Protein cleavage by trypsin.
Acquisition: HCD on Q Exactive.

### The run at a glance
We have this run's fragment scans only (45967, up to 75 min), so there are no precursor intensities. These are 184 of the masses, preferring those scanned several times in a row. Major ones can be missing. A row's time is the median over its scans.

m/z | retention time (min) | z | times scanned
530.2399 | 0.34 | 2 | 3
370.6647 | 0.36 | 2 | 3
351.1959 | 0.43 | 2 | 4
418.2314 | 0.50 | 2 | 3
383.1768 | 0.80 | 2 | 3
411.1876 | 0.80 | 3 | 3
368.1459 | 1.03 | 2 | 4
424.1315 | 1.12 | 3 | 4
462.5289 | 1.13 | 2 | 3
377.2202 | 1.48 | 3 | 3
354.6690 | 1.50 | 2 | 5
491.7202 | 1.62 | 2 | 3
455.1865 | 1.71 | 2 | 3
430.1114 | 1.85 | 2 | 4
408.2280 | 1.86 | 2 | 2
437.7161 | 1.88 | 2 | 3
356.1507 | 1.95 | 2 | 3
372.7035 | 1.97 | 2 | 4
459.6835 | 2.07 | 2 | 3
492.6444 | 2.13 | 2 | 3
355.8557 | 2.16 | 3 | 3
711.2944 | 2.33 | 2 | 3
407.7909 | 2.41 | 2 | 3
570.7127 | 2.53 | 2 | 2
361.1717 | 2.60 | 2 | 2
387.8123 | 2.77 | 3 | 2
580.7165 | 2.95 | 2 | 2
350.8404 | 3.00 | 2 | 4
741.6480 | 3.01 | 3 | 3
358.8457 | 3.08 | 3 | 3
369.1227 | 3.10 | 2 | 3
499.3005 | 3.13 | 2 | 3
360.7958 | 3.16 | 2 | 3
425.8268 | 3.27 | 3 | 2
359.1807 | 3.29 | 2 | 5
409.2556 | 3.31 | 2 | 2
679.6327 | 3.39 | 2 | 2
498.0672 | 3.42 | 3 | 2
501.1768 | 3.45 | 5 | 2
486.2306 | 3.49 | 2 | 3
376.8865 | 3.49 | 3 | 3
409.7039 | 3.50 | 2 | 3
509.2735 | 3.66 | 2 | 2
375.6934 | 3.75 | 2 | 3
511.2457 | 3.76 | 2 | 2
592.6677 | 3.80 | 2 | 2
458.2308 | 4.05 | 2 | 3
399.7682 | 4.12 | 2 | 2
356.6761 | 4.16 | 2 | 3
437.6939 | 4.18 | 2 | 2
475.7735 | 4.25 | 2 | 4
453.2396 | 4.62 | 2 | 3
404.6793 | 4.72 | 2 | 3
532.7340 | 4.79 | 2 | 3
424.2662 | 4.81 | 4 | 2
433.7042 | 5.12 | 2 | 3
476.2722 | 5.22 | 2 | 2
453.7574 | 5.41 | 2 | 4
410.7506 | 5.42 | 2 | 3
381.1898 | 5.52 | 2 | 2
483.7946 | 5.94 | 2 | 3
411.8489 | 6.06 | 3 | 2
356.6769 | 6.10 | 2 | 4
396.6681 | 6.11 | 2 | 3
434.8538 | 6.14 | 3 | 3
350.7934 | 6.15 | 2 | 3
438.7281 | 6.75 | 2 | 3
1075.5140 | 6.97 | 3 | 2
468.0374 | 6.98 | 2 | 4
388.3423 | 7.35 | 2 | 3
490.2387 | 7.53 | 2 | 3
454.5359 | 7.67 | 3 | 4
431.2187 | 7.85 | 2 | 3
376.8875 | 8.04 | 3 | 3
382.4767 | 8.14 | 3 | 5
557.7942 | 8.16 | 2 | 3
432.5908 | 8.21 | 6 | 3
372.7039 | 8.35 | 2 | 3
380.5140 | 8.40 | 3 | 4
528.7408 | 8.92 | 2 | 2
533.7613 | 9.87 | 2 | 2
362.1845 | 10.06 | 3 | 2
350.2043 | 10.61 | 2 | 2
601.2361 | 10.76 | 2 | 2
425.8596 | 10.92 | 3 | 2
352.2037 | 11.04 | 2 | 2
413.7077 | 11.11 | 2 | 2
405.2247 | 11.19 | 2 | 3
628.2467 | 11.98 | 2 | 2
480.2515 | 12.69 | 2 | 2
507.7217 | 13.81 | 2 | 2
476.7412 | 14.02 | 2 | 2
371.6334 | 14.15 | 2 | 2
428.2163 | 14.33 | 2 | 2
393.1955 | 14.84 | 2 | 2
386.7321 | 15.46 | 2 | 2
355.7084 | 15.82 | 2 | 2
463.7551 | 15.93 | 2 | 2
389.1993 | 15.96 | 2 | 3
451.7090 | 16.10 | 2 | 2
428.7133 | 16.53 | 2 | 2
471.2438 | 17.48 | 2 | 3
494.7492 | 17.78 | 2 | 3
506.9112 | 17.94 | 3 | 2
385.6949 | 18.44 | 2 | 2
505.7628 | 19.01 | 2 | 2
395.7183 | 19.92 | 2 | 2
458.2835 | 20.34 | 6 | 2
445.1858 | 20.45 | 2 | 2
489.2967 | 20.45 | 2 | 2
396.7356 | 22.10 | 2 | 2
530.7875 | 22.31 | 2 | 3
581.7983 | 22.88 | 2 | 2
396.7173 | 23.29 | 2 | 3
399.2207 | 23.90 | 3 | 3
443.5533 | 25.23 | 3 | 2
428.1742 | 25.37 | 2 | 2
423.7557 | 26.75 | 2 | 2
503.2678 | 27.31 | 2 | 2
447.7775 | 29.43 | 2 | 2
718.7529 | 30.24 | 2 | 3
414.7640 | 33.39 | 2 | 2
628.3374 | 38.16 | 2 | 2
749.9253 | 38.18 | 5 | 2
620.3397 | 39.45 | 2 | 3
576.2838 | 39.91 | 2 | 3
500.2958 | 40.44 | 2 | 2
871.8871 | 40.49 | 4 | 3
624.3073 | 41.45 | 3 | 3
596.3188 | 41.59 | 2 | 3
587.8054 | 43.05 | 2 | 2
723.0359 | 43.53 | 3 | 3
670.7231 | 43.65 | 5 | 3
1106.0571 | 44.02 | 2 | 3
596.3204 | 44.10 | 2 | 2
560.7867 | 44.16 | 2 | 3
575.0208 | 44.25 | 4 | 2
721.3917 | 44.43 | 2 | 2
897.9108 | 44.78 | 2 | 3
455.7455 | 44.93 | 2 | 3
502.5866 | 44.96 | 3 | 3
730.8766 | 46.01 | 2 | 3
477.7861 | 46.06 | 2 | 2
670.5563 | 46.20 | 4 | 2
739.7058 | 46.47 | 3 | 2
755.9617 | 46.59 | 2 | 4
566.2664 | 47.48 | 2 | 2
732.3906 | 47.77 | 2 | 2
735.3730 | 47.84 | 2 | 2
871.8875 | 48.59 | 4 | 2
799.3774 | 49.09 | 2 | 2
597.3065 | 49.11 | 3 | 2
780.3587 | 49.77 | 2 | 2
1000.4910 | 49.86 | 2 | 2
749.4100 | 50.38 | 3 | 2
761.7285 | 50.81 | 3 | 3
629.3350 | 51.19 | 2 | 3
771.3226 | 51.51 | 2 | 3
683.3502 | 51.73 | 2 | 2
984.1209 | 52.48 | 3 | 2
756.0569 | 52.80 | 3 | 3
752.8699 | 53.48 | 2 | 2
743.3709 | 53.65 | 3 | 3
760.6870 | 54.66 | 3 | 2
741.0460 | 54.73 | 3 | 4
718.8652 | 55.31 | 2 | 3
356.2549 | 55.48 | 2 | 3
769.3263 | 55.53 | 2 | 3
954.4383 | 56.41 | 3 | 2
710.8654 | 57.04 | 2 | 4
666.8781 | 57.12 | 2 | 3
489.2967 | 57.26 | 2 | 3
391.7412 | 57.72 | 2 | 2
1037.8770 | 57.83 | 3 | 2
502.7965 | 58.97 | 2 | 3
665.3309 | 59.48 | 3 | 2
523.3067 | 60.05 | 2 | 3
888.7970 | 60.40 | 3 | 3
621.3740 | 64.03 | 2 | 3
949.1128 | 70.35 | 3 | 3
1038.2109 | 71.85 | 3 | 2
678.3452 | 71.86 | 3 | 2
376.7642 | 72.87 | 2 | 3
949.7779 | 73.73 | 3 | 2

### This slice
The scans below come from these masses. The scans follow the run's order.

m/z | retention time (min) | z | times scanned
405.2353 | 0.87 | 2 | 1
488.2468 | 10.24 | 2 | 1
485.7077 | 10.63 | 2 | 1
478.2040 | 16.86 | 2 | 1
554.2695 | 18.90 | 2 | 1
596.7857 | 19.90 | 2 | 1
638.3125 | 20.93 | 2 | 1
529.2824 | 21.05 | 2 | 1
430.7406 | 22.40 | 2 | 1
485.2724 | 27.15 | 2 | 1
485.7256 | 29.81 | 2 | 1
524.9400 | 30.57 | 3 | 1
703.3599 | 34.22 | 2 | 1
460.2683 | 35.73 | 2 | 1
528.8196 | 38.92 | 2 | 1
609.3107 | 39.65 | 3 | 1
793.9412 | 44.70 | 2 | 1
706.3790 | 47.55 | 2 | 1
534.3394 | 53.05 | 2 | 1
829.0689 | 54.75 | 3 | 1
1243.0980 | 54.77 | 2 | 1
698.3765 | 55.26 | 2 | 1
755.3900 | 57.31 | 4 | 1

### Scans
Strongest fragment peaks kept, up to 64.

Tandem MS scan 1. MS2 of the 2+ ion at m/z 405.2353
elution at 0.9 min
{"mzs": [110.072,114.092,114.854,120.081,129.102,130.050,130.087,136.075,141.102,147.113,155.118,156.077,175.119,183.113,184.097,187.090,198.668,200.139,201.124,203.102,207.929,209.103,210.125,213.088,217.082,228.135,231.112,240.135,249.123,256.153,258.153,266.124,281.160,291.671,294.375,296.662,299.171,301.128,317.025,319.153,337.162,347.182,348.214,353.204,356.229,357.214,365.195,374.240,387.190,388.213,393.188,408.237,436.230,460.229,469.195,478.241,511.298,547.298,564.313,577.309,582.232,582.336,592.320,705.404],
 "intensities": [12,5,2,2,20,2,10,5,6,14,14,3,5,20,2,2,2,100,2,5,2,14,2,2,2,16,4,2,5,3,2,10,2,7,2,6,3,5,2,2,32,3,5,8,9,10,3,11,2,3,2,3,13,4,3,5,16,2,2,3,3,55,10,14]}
Assigned peaks: 147.11 is y1+; 374.24 is y3+; 511.30 is y4+; 256.15 is y4++; 582.34 is y5+; 291.67 is y5++; 348.21 is y6++; 228.14 is b2+; 299.17 is b3+; 436.23 is b4+; 129.10 is y1-H2O+; 130.09 is y1-NH3+; 356.23 is y3-H2O+; 357.21 is y3-NH3+; 210.13 is b2-H2O+; 281.16 is b3-H2O+; 200.14 is a2+; 408.24 is a4+; 209.10 is AH internal; 266.12 is HQ internal; 337.16 is AHQ internal; 365.20 is HQV internal; 110.07 is imm H
Leading candidate: NIAHQVK
Assignment confidence: 70%
Alternative assignments: something unlisted, probability 30%

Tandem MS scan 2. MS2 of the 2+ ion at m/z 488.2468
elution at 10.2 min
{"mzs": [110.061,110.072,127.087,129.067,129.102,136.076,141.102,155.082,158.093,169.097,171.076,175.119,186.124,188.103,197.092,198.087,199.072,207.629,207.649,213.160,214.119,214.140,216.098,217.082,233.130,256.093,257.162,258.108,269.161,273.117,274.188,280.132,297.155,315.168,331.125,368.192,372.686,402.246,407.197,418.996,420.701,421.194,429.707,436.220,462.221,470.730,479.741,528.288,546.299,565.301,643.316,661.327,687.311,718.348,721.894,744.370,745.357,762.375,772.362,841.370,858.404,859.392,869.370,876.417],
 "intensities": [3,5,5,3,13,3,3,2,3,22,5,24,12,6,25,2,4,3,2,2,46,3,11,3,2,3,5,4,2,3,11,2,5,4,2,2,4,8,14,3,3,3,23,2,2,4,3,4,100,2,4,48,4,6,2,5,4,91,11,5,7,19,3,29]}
Assigned peaks: 175.12 is y1+; 274.19 is y2+; 402.25 is y3+; 546.30 is y5+; 661.33 is y6+; 762.38 is y7+; 876.42 is y8+; 214.12 is b2+; 315.17 is b3+; 158.09 is y1-NH3+; 257.16 is y2-NH3+; 528.29 is y5-H2O+; 643.32 is y6-H2O+; 744.37 is y7-H2O+; 372.69 is y7-H2O++; 858.40 is y8-H2O+; 859.39 is y8-NH3+; 429.71 is y8-H2O++; 197.09 is b2-NH3+; 297.16 is b3-H2O+; 186.12 is a2+; 188.10 is NT-CO internal; 198.09 is NT-H2O internal; 199.07 is TD-H2O internal; 216.10 is NT internal; 217.08 is TD internal; 273.12 is GSQ internal; 331.13 is NTD internal
Leading candidate: VNTDGSQVR
Assignment confidence: 99%

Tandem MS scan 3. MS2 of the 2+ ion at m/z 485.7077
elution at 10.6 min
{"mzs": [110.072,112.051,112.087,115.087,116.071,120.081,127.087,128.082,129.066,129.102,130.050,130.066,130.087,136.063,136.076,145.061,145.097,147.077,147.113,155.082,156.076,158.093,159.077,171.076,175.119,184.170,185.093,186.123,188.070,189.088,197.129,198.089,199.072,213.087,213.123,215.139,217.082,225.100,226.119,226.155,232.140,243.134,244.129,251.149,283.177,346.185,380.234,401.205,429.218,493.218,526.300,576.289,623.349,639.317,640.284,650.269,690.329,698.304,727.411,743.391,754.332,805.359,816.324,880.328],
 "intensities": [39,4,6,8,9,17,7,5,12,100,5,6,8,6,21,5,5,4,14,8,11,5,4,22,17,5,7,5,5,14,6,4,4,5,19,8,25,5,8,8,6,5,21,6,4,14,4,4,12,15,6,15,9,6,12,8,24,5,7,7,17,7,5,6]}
Assigned peaks: 175.12 is y1+; 232.14 is y2+; 346.19 is y3+; 493.22 is y4+; 640.28 is y5+; 754.33 is y6+; 217.08 is b2+; 158.09 is y1-NH3+; 429.22 is y4-CH4SO+; 576.29 is y5-CH4SO+; 690.33 is y6-CH4SO+; 805.36 is y7-CH4SO+; 199.07 is b2-H2O+; 189.09 is a2+; 112.09 is imm R-NH3; 120.08 is imm F
Leading candidate: TDNFM[Oxidation]NGR
Assignment confidence: 99%

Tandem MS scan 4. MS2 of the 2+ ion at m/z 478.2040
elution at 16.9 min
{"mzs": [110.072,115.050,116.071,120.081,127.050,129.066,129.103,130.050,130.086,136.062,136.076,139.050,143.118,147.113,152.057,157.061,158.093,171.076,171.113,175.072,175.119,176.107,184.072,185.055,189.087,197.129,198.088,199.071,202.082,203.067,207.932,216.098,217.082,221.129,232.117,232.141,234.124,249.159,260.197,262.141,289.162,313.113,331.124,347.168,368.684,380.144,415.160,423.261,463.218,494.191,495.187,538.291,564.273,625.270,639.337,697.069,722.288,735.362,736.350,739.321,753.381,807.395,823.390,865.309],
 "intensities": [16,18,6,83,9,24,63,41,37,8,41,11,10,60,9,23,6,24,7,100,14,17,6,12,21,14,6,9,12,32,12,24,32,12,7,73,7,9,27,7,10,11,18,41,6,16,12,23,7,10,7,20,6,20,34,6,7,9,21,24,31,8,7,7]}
Relative to scan 3, the neutral mass is about 15.01 Da lighter. Recurring here: that scan's b2+, y1+ and y2+. Shifted by that mass: scan 3's y6+ to 739.32.
Assigned peaks: 175.12 is y1+; 232.14 is y2+; 347.17 is y3+; 739.32 is y6+; 217.08 is b2+; 331.12 is b3+; 158.09 is y1-NH3+; 722.29 is y6-NH3+; 199.07 is b2-H2O+; 313.11 is b3-H2O+; 189.09 is a2+; 120.08 is imm F
Leading candidate: TDNFMN[Deamidated]GR
Assignment confidence: 99%

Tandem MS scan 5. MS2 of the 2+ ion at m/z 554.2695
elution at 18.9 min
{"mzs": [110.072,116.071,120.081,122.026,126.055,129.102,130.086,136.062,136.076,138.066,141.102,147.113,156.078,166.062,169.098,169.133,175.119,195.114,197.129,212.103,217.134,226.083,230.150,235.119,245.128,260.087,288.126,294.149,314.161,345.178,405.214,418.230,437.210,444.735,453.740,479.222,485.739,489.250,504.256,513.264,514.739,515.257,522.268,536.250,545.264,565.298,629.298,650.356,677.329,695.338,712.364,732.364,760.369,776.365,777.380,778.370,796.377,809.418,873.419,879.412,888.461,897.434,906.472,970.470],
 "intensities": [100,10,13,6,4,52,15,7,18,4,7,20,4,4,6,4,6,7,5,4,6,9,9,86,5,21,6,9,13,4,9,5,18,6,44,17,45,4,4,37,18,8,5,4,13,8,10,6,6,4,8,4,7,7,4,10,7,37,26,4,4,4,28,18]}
Assigned peaks: 147.11 is y1+; 294.15 is y2+; 629.30 is y5+; 776.37 is y6+; 873.42 is y7+; 437.21 is y7++; 970.47 is y8+; 485.74 is y8++; 235.12 is b2+; 129.10 is y1-H2O+; 130.09 is y1-NH3+; 230.15 is y2-CH4SO+; 418.23 is y4-CH4SO+; 565.30 is y5-CH4SO+; 712.36 is y6-CH4SO+; 809.42 is y7-CH4SO+; 405.21 is y7-CH4SO++; 906.47 is y8-CH4SO+; 453.74 is y8-CH4SO++; 314.16 is b3-H2O+; 796.38 is b7-H2O+; 522.27 is precursor-CH4SO++; 545.26 is precursor-H2O++; 195.11 is PP internal; 217.13 is PF-CO internal; 245.13 is PF internal; 489.25 is PPFF internal; 677.33 is PPFFST internal; 110.07 is imm H; 120.08 is imm F
Leading candidate: HPPFFSTM[Oxidation]K
Assignment confidence: 99%

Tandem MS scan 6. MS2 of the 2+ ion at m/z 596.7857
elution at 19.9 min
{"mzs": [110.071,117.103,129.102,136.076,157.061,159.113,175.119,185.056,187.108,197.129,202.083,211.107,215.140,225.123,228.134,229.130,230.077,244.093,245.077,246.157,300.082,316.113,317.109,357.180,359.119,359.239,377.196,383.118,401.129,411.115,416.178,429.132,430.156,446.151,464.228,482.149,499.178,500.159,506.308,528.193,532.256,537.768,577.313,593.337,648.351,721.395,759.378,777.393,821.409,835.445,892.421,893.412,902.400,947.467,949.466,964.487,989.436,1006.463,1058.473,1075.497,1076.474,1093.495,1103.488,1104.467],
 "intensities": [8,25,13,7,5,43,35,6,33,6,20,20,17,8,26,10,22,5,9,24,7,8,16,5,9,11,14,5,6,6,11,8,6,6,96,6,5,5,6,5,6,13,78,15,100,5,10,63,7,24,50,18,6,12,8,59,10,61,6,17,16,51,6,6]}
Assigned peaks: 175.12 is y1+; 246.16 is y2+; 377.20 is y3+; 464.23 is y4+; 577.31 is y5+; 648.35 is y6+; 777.39 is y7+; 892.42 is y8+; 1006.46 is y9+; 1093.50 is y10+; 187.11 is b2+; 416.18 is b4+; 229.13 is y2-NH3+; 759.38 is y7-H2O+; 989.44 is y9-NH3+; 1076.47 is y10-NH3+; 528.19 is b5-NH3+; 159.11 is a2+; 202.08 is SN internal; 230.08 is ND internal; 245.08 is DE internal; 316.11 is DEA internal; 317.11 is SND internal; 359.12 is NDE internal; 430.16 is NDEA internal; 446.15 is SNDE internal
Leading candidate: VSNDEAISMAR
Assignment confidence: 99%
Likely co-fragmented peptide: VQENQSFIAR [z=2] - 228.13 is b2+; 359.24 is y3+; 506.31 is y4+; 593.34 is y5+; 721.40 is y6+; 835.45 is y7+; 964.49 is y8+

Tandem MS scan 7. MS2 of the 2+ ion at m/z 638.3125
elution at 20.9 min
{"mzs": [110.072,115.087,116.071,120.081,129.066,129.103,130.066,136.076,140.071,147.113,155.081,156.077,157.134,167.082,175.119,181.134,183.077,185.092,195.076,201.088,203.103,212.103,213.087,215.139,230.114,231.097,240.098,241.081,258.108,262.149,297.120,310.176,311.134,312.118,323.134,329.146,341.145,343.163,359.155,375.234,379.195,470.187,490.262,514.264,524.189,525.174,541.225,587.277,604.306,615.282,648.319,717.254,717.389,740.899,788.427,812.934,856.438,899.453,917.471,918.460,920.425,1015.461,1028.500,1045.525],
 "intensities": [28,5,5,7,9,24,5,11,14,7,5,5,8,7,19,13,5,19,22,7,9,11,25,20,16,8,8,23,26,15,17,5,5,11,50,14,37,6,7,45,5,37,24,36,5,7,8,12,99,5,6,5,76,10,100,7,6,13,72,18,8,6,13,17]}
Assigned peaks: 175.12 is y1+; 262.15 is y2+; 375.23 is y3+; 490.26 is y4+; 604.31 is y5+; 717.39 is y6+; 788.43 is y7+; 917.47 is y8+; 1045.53 is y9+; 231.10 is b2+; 359.16 is b3+; 587.28 is y5-NH3+; 899.45 is y8-H2O+; 1028.50 is y9-NH3+; 514.26 is y9-H2O++; 213.09 is b2-H2O+; 341.15 is b3-H2O+; 470.19 is b4-H2O+; 541.23 is b5-H2O+; 203.10 is a2+; 183.08 is EA-H2O internal; 201.09 is EA internal; 212.10 is TQ-H2O internal; 230.11 is TQ internal; 240.10 is QE-H2O internal; 258.11 is QE internal; 311.13 is QEA-H2O internal; 329.15 is QEA internal; 343.16 is IND internal
Leading candidate: ETQEAINDLSR
Assignment confidence: 99%

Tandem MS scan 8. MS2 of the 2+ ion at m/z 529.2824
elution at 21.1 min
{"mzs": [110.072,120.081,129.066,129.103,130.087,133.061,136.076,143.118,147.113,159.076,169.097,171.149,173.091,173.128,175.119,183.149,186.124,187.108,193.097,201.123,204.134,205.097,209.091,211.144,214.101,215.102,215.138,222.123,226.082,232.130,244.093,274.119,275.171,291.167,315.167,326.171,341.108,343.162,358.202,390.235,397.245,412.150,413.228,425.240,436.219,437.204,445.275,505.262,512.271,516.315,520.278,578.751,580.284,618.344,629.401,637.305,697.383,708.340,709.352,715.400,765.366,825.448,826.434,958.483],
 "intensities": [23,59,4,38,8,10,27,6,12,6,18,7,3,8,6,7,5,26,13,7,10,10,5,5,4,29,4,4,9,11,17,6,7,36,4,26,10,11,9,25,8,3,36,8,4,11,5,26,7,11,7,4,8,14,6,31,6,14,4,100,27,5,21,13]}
Assigned peaks: 147.11 is y1+; 204.13 is y2+; 291.17 is y3+; 390.24 is y4+; 505.26 is y5+; 618.34 is y6+; 715.40 is y7+; 358.20 is y7++; 958.48 is y9+; 215.10 is b2+; 343.16 is b3+; 129.10 is y1-H2O+; 130.09 is y1-NH3+; 186.12 is y2-H2O+; 697.38 is y7-H2O+; 825.45 is y8-H2O+; 826.43 is y8-NH3+; 413.23 is y8-H2O++; 187.11 is a2+; 315.17 is a3+; 520.28 is precursor-H2O++; 183.15 is PL-CO internal; 211.14 is PL internal; 244.09 is DQ internal; 326.17 is PLD internal; 425.24 is PLDV internal; 512.27 is PLDVS internal
Leading candidate: VDQPLDVSGK
Assignment confidence: 99%

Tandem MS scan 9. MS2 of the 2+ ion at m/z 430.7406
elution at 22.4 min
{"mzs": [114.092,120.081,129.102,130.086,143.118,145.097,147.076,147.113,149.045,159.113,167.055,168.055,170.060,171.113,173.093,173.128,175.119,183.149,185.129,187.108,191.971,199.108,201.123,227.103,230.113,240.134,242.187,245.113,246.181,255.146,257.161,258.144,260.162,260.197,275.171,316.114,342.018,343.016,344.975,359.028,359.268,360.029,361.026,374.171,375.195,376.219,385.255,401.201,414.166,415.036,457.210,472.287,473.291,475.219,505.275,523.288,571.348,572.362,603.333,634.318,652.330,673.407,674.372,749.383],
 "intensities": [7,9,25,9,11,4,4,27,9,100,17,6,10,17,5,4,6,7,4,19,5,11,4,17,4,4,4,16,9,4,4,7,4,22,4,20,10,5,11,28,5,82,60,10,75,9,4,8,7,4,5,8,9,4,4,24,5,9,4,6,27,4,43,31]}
Assigned peaks: 147.11 is y1+; 246.18 is y2+; 359.27 is y3+; 603.33 is y5+; 674.37 is y6+; 187.11 is b2+; 258.14 is b3+; 129.10 is y1-H2O+; 130.09 is y1-NH3+; 240.13 is b3-H2O+; 159.11 is a2+; 316.11 is AED internal
Leading candidate: SVAEDLVK
Assignment confidence: 95%

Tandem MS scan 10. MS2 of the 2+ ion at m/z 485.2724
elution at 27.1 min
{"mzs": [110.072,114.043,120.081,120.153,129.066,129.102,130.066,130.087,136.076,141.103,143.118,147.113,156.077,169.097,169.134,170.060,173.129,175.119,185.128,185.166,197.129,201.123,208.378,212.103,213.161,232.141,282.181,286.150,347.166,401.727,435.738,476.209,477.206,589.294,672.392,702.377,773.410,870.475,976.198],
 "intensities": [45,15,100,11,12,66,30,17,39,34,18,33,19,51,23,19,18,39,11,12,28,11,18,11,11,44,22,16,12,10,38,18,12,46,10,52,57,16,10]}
Assigned peaks: 175.12 is y1+; 232.14 is y2+; 347.17 is y3+; 476.21 is y4+; 589.29 is y5+; 702.38 is y6+; 773.41 is y7+; 870.48 is y8+; 435.74 is y8++; 197.13 is b2+; 286.15 is y5-H2O++; 169.13 is a2+; 282.18 is PAL internal
Leading candidate: VPALIEDGR
Assignment confidence: 99%

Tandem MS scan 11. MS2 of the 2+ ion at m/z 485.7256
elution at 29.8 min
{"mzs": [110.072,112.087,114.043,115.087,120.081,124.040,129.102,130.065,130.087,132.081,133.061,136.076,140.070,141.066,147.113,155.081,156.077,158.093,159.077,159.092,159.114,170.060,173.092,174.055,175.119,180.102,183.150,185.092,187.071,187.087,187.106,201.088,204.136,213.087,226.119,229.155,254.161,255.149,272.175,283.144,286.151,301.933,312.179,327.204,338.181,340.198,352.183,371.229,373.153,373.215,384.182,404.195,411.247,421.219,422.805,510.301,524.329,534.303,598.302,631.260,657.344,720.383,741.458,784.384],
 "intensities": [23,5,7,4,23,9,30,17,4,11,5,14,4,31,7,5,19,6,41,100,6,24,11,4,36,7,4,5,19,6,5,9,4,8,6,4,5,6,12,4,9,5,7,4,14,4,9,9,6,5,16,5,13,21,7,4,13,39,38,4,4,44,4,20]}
Assigned peaks: 175.12 is y1+; 338.18 is y2+; 598.30 is y4+; 784.38 is y5+; 187.07 is b2+; 373.15 is b3+; 158.09 is y1-NH3+; 421.22 is y3-CH4SO+; 534.30 is y4-CH4SO+; 720.38 is y5-CH4SO+; 384.18 is y5-NH3++; 159.08 is a2+; 112.09 is imm R-NH3; 136.08 is imm Y; 159.09 is imm W
Leading candidate: GEWLM[Oxidation]YR
Assignment confidence: 90%

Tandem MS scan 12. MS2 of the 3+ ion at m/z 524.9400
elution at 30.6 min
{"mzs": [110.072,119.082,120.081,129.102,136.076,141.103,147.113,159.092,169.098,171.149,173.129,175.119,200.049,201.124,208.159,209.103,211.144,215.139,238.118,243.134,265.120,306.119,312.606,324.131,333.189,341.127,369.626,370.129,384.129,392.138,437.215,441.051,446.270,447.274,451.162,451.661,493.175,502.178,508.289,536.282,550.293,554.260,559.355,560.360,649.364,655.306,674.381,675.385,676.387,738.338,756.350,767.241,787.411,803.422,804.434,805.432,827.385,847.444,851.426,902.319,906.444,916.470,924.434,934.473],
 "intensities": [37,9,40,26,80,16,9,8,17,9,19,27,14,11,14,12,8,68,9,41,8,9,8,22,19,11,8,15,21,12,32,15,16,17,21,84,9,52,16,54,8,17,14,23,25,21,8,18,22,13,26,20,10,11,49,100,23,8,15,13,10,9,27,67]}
Assigned peaks: 175.12 is y1+; 554.26 is y4+; 655.31 is y5+; 756.35 is y6+; 827.39 is y7+; 924.43 is y8+; 209.10 is b2+; 324.13 is b3+; 437.22 is b4+; 536.28 is b5+; 649.36 is b6+; 738.34 is y6-H2O+; 906.44 is y8-H2O+; 306.12 is b3-H2O+; 508.29 is a5+; 110.07 is imm H; 136.08 is imm Y
Leading candidate: HADIVLPATTSYER
Assignment confidence: 99%

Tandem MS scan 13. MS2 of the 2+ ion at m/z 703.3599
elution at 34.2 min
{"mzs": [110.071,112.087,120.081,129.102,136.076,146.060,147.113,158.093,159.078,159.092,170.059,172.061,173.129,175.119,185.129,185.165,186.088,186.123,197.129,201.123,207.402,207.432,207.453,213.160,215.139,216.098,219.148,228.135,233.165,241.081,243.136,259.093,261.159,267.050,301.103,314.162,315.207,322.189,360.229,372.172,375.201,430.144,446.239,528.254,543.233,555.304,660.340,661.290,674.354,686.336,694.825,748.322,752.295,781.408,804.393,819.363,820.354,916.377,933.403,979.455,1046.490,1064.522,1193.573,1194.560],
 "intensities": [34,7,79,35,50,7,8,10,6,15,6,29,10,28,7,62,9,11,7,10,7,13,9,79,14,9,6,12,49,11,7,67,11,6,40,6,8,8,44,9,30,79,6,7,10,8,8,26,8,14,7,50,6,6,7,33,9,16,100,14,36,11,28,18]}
Assigned peaks: 175.12 is y1+; 375.20 is y3+; 661.29 is y6+; 748.32 is y7+; 819.36 is y8+; 933.40 is y9+; 1046.49 is y10+; 213.16 is b2+; 360.23 is b3+; 158.09 is y1-NH3+; 916.38 is y9-NH3+; 185.17 is a2+; 159.08 is AS internal; 186.09 is NA internal; 216.10 is ASG internal; 228.14 is IN internal; 233.17 is FI-CO internal; 261.16 is FI internal; 446.24 is FINA internal; 112.09 is imm R-NH3; 120.08 is imm F
Leading candidate: LVFINASGNDAER
Assignment confidence: 99%

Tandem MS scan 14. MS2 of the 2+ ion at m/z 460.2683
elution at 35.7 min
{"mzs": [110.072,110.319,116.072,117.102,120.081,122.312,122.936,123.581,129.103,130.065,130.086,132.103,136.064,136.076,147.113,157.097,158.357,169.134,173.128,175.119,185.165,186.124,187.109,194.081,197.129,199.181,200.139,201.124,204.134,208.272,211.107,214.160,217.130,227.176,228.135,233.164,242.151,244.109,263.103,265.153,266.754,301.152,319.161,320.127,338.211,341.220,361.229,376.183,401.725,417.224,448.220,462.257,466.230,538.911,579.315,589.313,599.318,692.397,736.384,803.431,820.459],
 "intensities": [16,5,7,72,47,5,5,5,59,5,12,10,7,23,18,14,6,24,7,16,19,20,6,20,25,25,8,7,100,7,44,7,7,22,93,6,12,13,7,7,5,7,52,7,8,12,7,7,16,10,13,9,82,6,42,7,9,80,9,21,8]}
Assigned peaks: 147.11 is y1+; 204.13 is y2+; 319.16 is y3+; 466.23 is y4+; 579.32 is y5+; 692.40 is y6+; 820.46 is y7+; 228.14 is b2+; 341.22 is b3+; 129.10 is y1-H2O+; 130.09 is y1-NH3+; 186.12 is y2-H2O+; 187.11 is y2-NH3+; 301.15 is y3-H2O+; 448.22 is y4-H2O+; 803.43 is y7-NH3+; 401.73 is y7-H2O++; 211.11 is b2-NH3+; 200.14 is a2+; 199.18 is LI-CO internal; 227.18 is LI internal; 242.15 is QL internal; 263.10 is FD internal; 320.13 is FDG internal; 120.08 is imm F
Leading candidate: VQLIFDGK
Assignment confidence: 99%

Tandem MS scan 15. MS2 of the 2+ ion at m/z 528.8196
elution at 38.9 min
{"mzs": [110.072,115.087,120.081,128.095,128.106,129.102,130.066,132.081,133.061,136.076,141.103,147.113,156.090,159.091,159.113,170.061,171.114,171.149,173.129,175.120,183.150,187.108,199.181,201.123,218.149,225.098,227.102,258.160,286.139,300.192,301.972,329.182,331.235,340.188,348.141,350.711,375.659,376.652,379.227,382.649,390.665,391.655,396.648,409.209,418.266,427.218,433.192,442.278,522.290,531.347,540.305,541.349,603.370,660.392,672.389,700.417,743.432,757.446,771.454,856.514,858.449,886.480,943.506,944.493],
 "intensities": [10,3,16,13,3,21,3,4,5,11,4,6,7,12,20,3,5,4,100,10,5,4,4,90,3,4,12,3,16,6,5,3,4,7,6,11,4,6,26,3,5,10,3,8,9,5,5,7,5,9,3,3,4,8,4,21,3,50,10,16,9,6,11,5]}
Assigned peaks: 147.11 is y1+; 218.15 is y2+; 331.24 is y3+; 418.27 is y4+; 531.35 is y5+; 660.39 is y6+; 757.45 is y7+; 379.23 is y7++; 856.51 is y8+; 201.12 is b2+; 300.19 is b3+; 129.10 is y1-H2O+; 173.13 is a2+; 227.10 is PE internal; 340.19 is PEI internal; 427.22 is PEIS internal; 540.31 is PEISL internal
Leading candidate: TVVPEISLAK
Assignment confidence: 99%

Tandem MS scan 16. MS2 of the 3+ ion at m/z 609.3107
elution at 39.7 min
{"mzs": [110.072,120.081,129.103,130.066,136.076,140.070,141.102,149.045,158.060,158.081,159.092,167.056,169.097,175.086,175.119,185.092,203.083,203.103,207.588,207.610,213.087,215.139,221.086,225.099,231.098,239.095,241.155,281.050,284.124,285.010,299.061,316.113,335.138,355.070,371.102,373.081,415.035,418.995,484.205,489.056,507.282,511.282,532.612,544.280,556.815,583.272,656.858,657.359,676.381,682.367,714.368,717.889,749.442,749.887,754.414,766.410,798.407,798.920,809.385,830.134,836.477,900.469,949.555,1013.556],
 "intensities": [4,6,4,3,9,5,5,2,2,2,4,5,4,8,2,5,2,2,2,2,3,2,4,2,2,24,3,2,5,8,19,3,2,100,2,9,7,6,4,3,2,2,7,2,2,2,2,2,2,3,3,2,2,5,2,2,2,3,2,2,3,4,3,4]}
Assigned peaks: 175.12 is y1+; 676.38 is y5+; 900.47 is y7+; 1013.56 is y8+; 507.28 is y8++; 556.82 is y9++; 656.86 is y11++; 714.37 is y12++; 749.89 is y13++; 798.41 is y14++; 532.61 is y14+++; 231.10 is b2+; 749.44 is y6-CH4SO+; 836.48 is y7-CH4SO+; 949.56 is y8-CH4SO+; 682.37 is y12-CH4SO++; 717.89 is y13-CH4SO++; 766.41 is y14-CH4SO++; 213.09 is b2-H2O+; 203.10 is a2+; 110.07 is imm H; 657.36 is y11++ isotope
Leading candidate: ETPADAEVISHQLM[Oxidation]LR
Assignment confidence: 90%

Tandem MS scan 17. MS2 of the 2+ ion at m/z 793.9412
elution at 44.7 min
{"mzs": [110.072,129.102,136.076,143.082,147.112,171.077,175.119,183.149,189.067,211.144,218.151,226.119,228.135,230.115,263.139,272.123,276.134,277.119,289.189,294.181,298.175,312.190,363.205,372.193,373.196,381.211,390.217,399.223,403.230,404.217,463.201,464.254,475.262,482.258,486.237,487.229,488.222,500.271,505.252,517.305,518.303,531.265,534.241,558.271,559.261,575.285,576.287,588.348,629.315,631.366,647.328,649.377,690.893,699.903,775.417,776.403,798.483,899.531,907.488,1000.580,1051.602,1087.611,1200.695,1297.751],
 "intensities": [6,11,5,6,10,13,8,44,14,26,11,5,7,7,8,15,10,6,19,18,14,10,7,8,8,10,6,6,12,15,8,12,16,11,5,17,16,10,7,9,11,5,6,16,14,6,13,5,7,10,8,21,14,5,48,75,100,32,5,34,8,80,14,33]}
Assigned peaks: 175.12 is y1+; 475.26 is y4+; 588.35 is y5+; 798.48 is y7+; 899.53 is y8+; 1000.58 is y9+; 1087.61 is y10+; 1200.70 is y11+; 1297.75 is y12+; 649.38 is y12++; 699.90 is y13++; 500.27 is b5+; 690.89 is y13-H2O++; 171.08 is b2-H2O+; 272.12 is b3-H2O+; 482.26 is b5-H2O+; 183.15 is PL-CO internal; 211.14 is PL internal; 294.18 is TPL-H2O internal; 298.18 is PLS internal; 312.19 is TPL internal; 399.22 is STPL internal
Leading candidate: TSTPLSTTPLLSVNR
Assignment confidence: 99%

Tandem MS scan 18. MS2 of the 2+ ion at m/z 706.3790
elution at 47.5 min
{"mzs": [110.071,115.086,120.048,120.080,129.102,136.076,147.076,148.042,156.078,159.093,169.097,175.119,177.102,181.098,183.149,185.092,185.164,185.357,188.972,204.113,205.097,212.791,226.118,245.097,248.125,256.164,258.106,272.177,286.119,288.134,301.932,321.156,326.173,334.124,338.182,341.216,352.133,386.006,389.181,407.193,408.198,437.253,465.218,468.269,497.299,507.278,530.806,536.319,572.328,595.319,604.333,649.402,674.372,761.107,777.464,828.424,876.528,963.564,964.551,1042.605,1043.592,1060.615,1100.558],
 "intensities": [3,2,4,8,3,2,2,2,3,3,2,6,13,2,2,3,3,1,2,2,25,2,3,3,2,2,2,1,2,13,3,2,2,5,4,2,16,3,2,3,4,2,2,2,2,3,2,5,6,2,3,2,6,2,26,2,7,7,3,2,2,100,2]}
Assigned peaks: 175.12 is y1+; 338.18 is y2+; 437.25 is y3+; 536.32 is y4+; 649.40 is y5+; 777.46 is y7+; 876.53 is y8+; 963.56 is y9+; 1060.62 is y10+; 530.81 is y10++; 604.33 is y11++; 205.10 is b2+; 352.13 is b3+; 321.16 is y2-NH3+; 1042.61 is y10-H2O+; 1043.59 is y10-NH3+; 572.33 is y11-CH4SO++; 595.32 is y11-H2O++; 288.13 is b3-CH4SO+; 334.12 is b3-H2O+; 177.10 is a2+; 674.37 is precursor-CH4SO++; 185.09 is PS internal; 245.10 is M[Oxidation]P internal; 341.22 is VAGI internal; 120.08 is imm F; 136.08 is imm Y
Leading candidate: GFM[Oxidation]PSVAGIVVYR
Assignment confidence: 99%

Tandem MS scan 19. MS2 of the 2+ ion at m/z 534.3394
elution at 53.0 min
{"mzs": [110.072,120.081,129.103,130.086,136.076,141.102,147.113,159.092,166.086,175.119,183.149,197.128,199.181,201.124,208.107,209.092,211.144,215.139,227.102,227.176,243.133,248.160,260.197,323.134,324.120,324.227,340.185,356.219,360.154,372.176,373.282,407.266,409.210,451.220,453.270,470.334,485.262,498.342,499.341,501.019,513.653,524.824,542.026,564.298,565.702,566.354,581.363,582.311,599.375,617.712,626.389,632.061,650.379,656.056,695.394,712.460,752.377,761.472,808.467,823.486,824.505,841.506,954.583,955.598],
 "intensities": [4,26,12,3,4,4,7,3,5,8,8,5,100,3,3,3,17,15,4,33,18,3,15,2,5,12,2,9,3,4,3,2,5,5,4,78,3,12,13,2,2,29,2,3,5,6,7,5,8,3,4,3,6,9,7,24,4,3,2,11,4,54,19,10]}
Assigned peaks: 147.11 is y1+; 260.20 is y2+; 373.28 is y3+; 470.33 is y4+; 599.38 is y5+; 712.46 is y6+; 841.51 is y7+; 954.58 is y8+; 227.18 is b2+; 356.22 is b3+; 695.39 is b6+; 129.10 is y1-H2O+; 130.09 is y1-NH3+; 581.36 is y5-H2O+; 823.49 is y7-H2O+; 199.18 is a2+; 183.15 is PL-CO internal; 209.09 is EP-H2O internal; 211.14 is PL internal; 215.14 is LE-CO internal; 227.10 is EP internal; 243.13 is LE internal; 324.23 is PLL internal; 340.19 is LEP internal; 372.18 is ELE internal; 453.27 is LEPL internal; 485.26 is LELE internal
Leading candidate: ILELEPLLK
Assignment confidence: 99%

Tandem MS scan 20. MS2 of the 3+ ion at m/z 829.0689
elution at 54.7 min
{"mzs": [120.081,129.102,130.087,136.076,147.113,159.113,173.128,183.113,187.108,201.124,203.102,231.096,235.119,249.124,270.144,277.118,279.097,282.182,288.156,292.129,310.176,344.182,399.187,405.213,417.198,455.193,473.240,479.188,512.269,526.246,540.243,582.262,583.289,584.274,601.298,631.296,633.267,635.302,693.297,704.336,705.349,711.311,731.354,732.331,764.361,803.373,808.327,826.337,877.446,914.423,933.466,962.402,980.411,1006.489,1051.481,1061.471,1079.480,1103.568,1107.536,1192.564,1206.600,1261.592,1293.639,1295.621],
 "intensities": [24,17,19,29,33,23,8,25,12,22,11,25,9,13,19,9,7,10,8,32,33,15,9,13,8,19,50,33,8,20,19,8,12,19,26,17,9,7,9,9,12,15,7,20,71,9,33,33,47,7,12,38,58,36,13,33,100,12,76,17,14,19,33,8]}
Assigned peaks: 147.11 is y1+; 310.18 is y2+; 473.24 is y3+; 601.30 is y4+; 764.36 is y5+; 877.45 is y6+; 1006.49 is y7+; 1107.54 is y8+; 1206.60 is y9+; 1293.64 is y10+; 277.12 is b2+; 582.26 is b5+; 711.31 is b6+; 826.34 is b7+; 980.41 is b9+; 1079.48 is b10+; 540.24 is b10++; 1192.56 is b11+; 129.10 is y1-H2O+; 130.09 is y1-NH3+; 583.29 is y4-H2O+; 584.27 is y4-NH3+; 693.30 is b6-H2O+; 808.33 is b7-H2O+; 962.40 is b9-H2O+; 1061.47 is b10-H2O+; 1261.59 is b12-H2O+; 631.30 is b12-H2O++; 731.35 is b14-H2O++; 249.12 is a2+; 1051.48 is a10+; 159.11 is SV-CO internal; 173.13 is IS-CO internal; 183.11 is IS-H2O internal; 187.11 is SV internal; 201.12 is IS internal; 203.10 is TE-CO internal; 231.10 is TE internal; 235.12 is PH internal; 270.14 is SVT-H2O internal; 288.16 is SVT internal; 292.13 is YQ internal; 344.18 is TEI internal; 405.21 is IYQ internal; 417.20 is SVTE internal; 455.19 is YQY internal; 479.19 is PHED internal; 633.27 is PHEDPG internal; 120.08 is imm F; 136.08 is imm Y
Leading candidate: EFAPHEDPGVISVTEIYQYYK
Assignment confidence: 99%

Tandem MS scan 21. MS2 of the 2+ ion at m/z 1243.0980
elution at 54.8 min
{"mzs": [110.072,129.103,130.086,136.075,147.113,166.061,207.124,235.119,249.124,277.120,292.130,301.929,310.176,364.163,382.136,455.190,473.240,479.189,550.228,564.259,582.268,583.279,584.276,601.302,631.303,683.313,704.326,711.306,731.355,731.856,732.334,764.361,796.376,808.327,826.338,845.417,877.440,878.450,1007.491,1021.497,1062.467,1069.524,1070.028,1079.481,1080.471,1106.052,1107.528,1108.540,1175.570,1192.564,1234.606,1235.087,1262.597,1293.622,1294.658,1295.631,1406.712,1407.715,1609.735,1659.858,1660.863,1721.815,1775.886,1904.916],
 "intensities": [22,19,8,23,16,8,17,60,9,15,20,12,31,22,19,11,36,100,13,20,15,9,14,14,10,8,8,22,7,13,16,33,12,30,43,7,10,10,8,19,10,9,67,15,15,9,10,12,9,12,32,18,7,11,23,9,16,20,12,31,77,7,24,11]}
Same neutral mass as scan 20, in a different charge state and at about the same time. Shared peaks include scan 20's y1+, y2+, y3+, y4+, y5+, y6+, y8+ and y10+.
Assigned peaks: 147.11 is y1+; 310.18 is y2+; 473.24 is y3+; 601.30 is y4+; 764.36 is y5+; 877.44 is y6+; 1107.53 is y8+; 1293.62 is y10+; 1406.71 is y11+; 1659.86 is y14+; 1069.52 is y18++; 277.12 is b2+; 582.27 is b5+; 711.31 is b6+; 826.34 is b7+; 1079.48 is b10+; 1192.56 is b11+; 1721.82 is b16+; 129.10 is y1-H2O+; 130.09 is y1-NH3+; 584.28 is y4-NH3+; 564.26 is b5-H2O+; 808.33 is b7-H2O+; 631.30 is b12-H2O++; 731.36 is b14-H2O++; 249.12 is a2+; 683.31 is a6+; 1234.61 is precursor-NH3++; 207.12 is PH-CO internal; 235.12 is PH internal; 292.13 is YQ internal; 364.16 is PHE internal; 382.14 is HED internal; 455.19 is YQY internal; 479.19 is PHED internal; 110.07 is imm H; 136.08 is imm Y; 878.45 is y6+ isotope; 1108.54 is y8+ isotope; 1407.72 is y11+ isotope
Leading candidate: EFAPHEDPGVISVTEIYQYYK
Assignment confidence: 99%

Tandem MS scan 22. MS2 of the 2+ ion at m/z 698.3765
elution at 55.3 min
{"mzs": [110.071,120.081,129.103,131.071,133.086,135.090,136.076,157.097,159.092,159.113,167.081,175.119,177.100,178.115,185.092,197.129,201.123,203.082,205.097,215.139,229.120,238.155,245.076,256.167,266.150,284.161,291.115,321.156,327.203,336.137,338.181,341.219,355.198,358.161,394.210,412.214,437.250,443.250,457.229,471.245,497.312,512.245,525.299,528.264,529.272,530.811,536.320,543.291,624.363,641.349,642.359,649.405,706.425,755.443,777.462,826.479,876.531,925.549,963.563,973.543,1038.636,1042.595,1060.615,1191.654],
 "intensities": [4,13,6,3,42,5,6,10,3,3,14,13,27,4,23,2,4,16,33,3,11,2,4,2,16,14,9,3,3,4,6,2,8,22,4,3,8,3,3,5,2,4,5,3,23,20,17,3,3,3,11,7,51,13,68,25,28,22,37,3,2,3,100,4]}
Compared with scan 18, the neutral mass is about 16.01 Da lighter. The peaks in common include scan 18's y3+, y4+, y5+, y7+, y8+, y9+, y10+ and y10++. Moved by the same mass: that scan's b3+ to 336.14.
Assigned peaks: 175.12 is y1+; 338.18 is y2+; 437.25 is y3+; 536.32 is y4+; 649.41 is y5+; 706.43 is y6+; 777.46 is y7+; 876.53 is y8+; 963.56 is y9+; 1060.62 is y10+; 530.81 is y10++; 1191.65 is y11+; 205.10 is b2+; 336.14 is b3+; 321.16 is y2-NH3+; 177.10 is a2+; 157.10 is PS-CO internal; 167.08 is PS-H2O internal; 185.09 is PS internal; 266.15 is PSV-H2O internal; 284.16 is PSV internal; 341.22 is VAGI internal; 355.20 is PSVA internal; 120.08 is imm F; 136.08 is imm Y
Leading candidate: GFMPSVAGIVVYR
Assignment confidence: 99%

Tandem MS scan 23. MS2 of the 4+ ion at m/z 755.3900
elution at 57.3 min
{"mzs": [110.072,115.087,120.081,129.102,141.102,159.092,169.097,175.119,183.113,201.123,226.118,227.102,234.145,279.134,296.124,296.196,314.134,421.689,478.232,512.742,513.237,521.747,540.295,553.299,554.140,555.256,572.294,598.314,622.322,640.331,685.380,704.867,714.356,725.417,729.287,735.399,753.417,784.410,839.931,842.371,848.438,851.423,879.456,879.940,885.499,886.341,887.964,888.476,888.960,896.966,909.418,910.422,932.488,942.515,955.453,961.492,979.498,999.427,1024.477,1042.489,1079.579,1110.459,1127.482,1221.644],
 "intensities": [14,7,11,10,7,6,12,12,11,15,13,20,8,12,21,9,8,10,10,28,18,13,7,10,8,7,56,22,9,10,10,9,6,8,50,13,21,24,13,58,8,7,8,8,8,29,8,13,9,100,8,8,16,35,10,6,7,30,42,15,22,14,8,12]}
Assigned peaks: 175.12 is y1+; 572.29 is y4+; 685.38 is y5+; 885.50 is y7+; 942.52 is y8+; 1079.58 is y9+; 540.30 is y9++; 784.41 is y14++; 848.44 is y15++; 896.97 is y16++; 598.31 is y16+++; 932.49 is y17++; 729.29 is b6+; 842.37 is b7+; 421.69 is b7++; 955.45 is b8+; 478.23 is b8++; 1042.49 is b9+; 521.75 is b9++; 839.93 is y15-NH3++; 887.96 is y16-H2O++; 1024.48 is b9-H2O+; 512.74 is b9-H2O++; 141.10 is AP-CO internal; 169.10 is AP internal; 183.11 is LS-H2O internal; 201.12 is LS internal; 226.12 is PQ internal; 110.07 is imm H; 120.08 is imm F
Leading candidate: HM[Oxidation]LSDEILSLAPQGGFNLHGSLLPHYR
Assignment confidence: 99%

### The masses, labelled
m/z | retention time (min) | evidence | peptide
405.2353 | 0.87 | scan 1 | NIAHQVK (uncertain)
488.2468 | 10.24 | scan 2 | VNTDGSQVR
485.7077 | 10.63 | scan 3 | TDNFM[Oxidation]NGR
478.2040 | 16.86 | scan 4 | TDNFMN[Deamidated]GR
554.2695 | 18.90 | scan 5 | HPPFFSTM[Oxidation]K
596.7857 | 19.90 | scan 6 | VSNDEAISMAR
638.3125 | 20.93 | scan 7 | ETQEAINDLSR
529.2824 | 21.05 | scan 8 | VDQPLDVSGK
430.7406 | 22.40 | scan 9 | SVAEDLVK
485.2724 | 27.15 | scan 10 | VPALIEDGR
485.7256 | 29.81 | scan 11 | GEWLM[Oxidation]YR
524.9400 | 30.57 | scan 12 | HADIVLPATTSYER
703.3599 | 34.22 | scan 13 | LVFINASGNDAER
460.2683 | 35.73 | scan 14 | VQLIFDGK
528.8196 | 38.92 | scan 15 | TVVPEISLAK
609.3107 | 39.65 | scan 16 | ETPADAEVISHQLM[Oxidation]LR
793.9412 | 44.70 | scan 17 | TSTPLSTTPLLSVNR
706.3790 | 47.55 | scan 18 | GFM[Oxidation]PSVAGIVVYR
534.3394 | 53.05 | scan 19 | ILELEPLLK
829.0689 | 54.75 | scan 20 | EFAPHEDPGVISVTEIYQYYK
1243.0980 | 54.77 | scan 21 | EFAPHEDPGVISVTEIYQYYK
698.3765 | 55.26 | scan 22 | GFMPSVAGIVVYR
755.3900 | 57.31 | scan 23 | HM[Oxidation]LSDEILSLAPQGGFNLHGSLLPHYR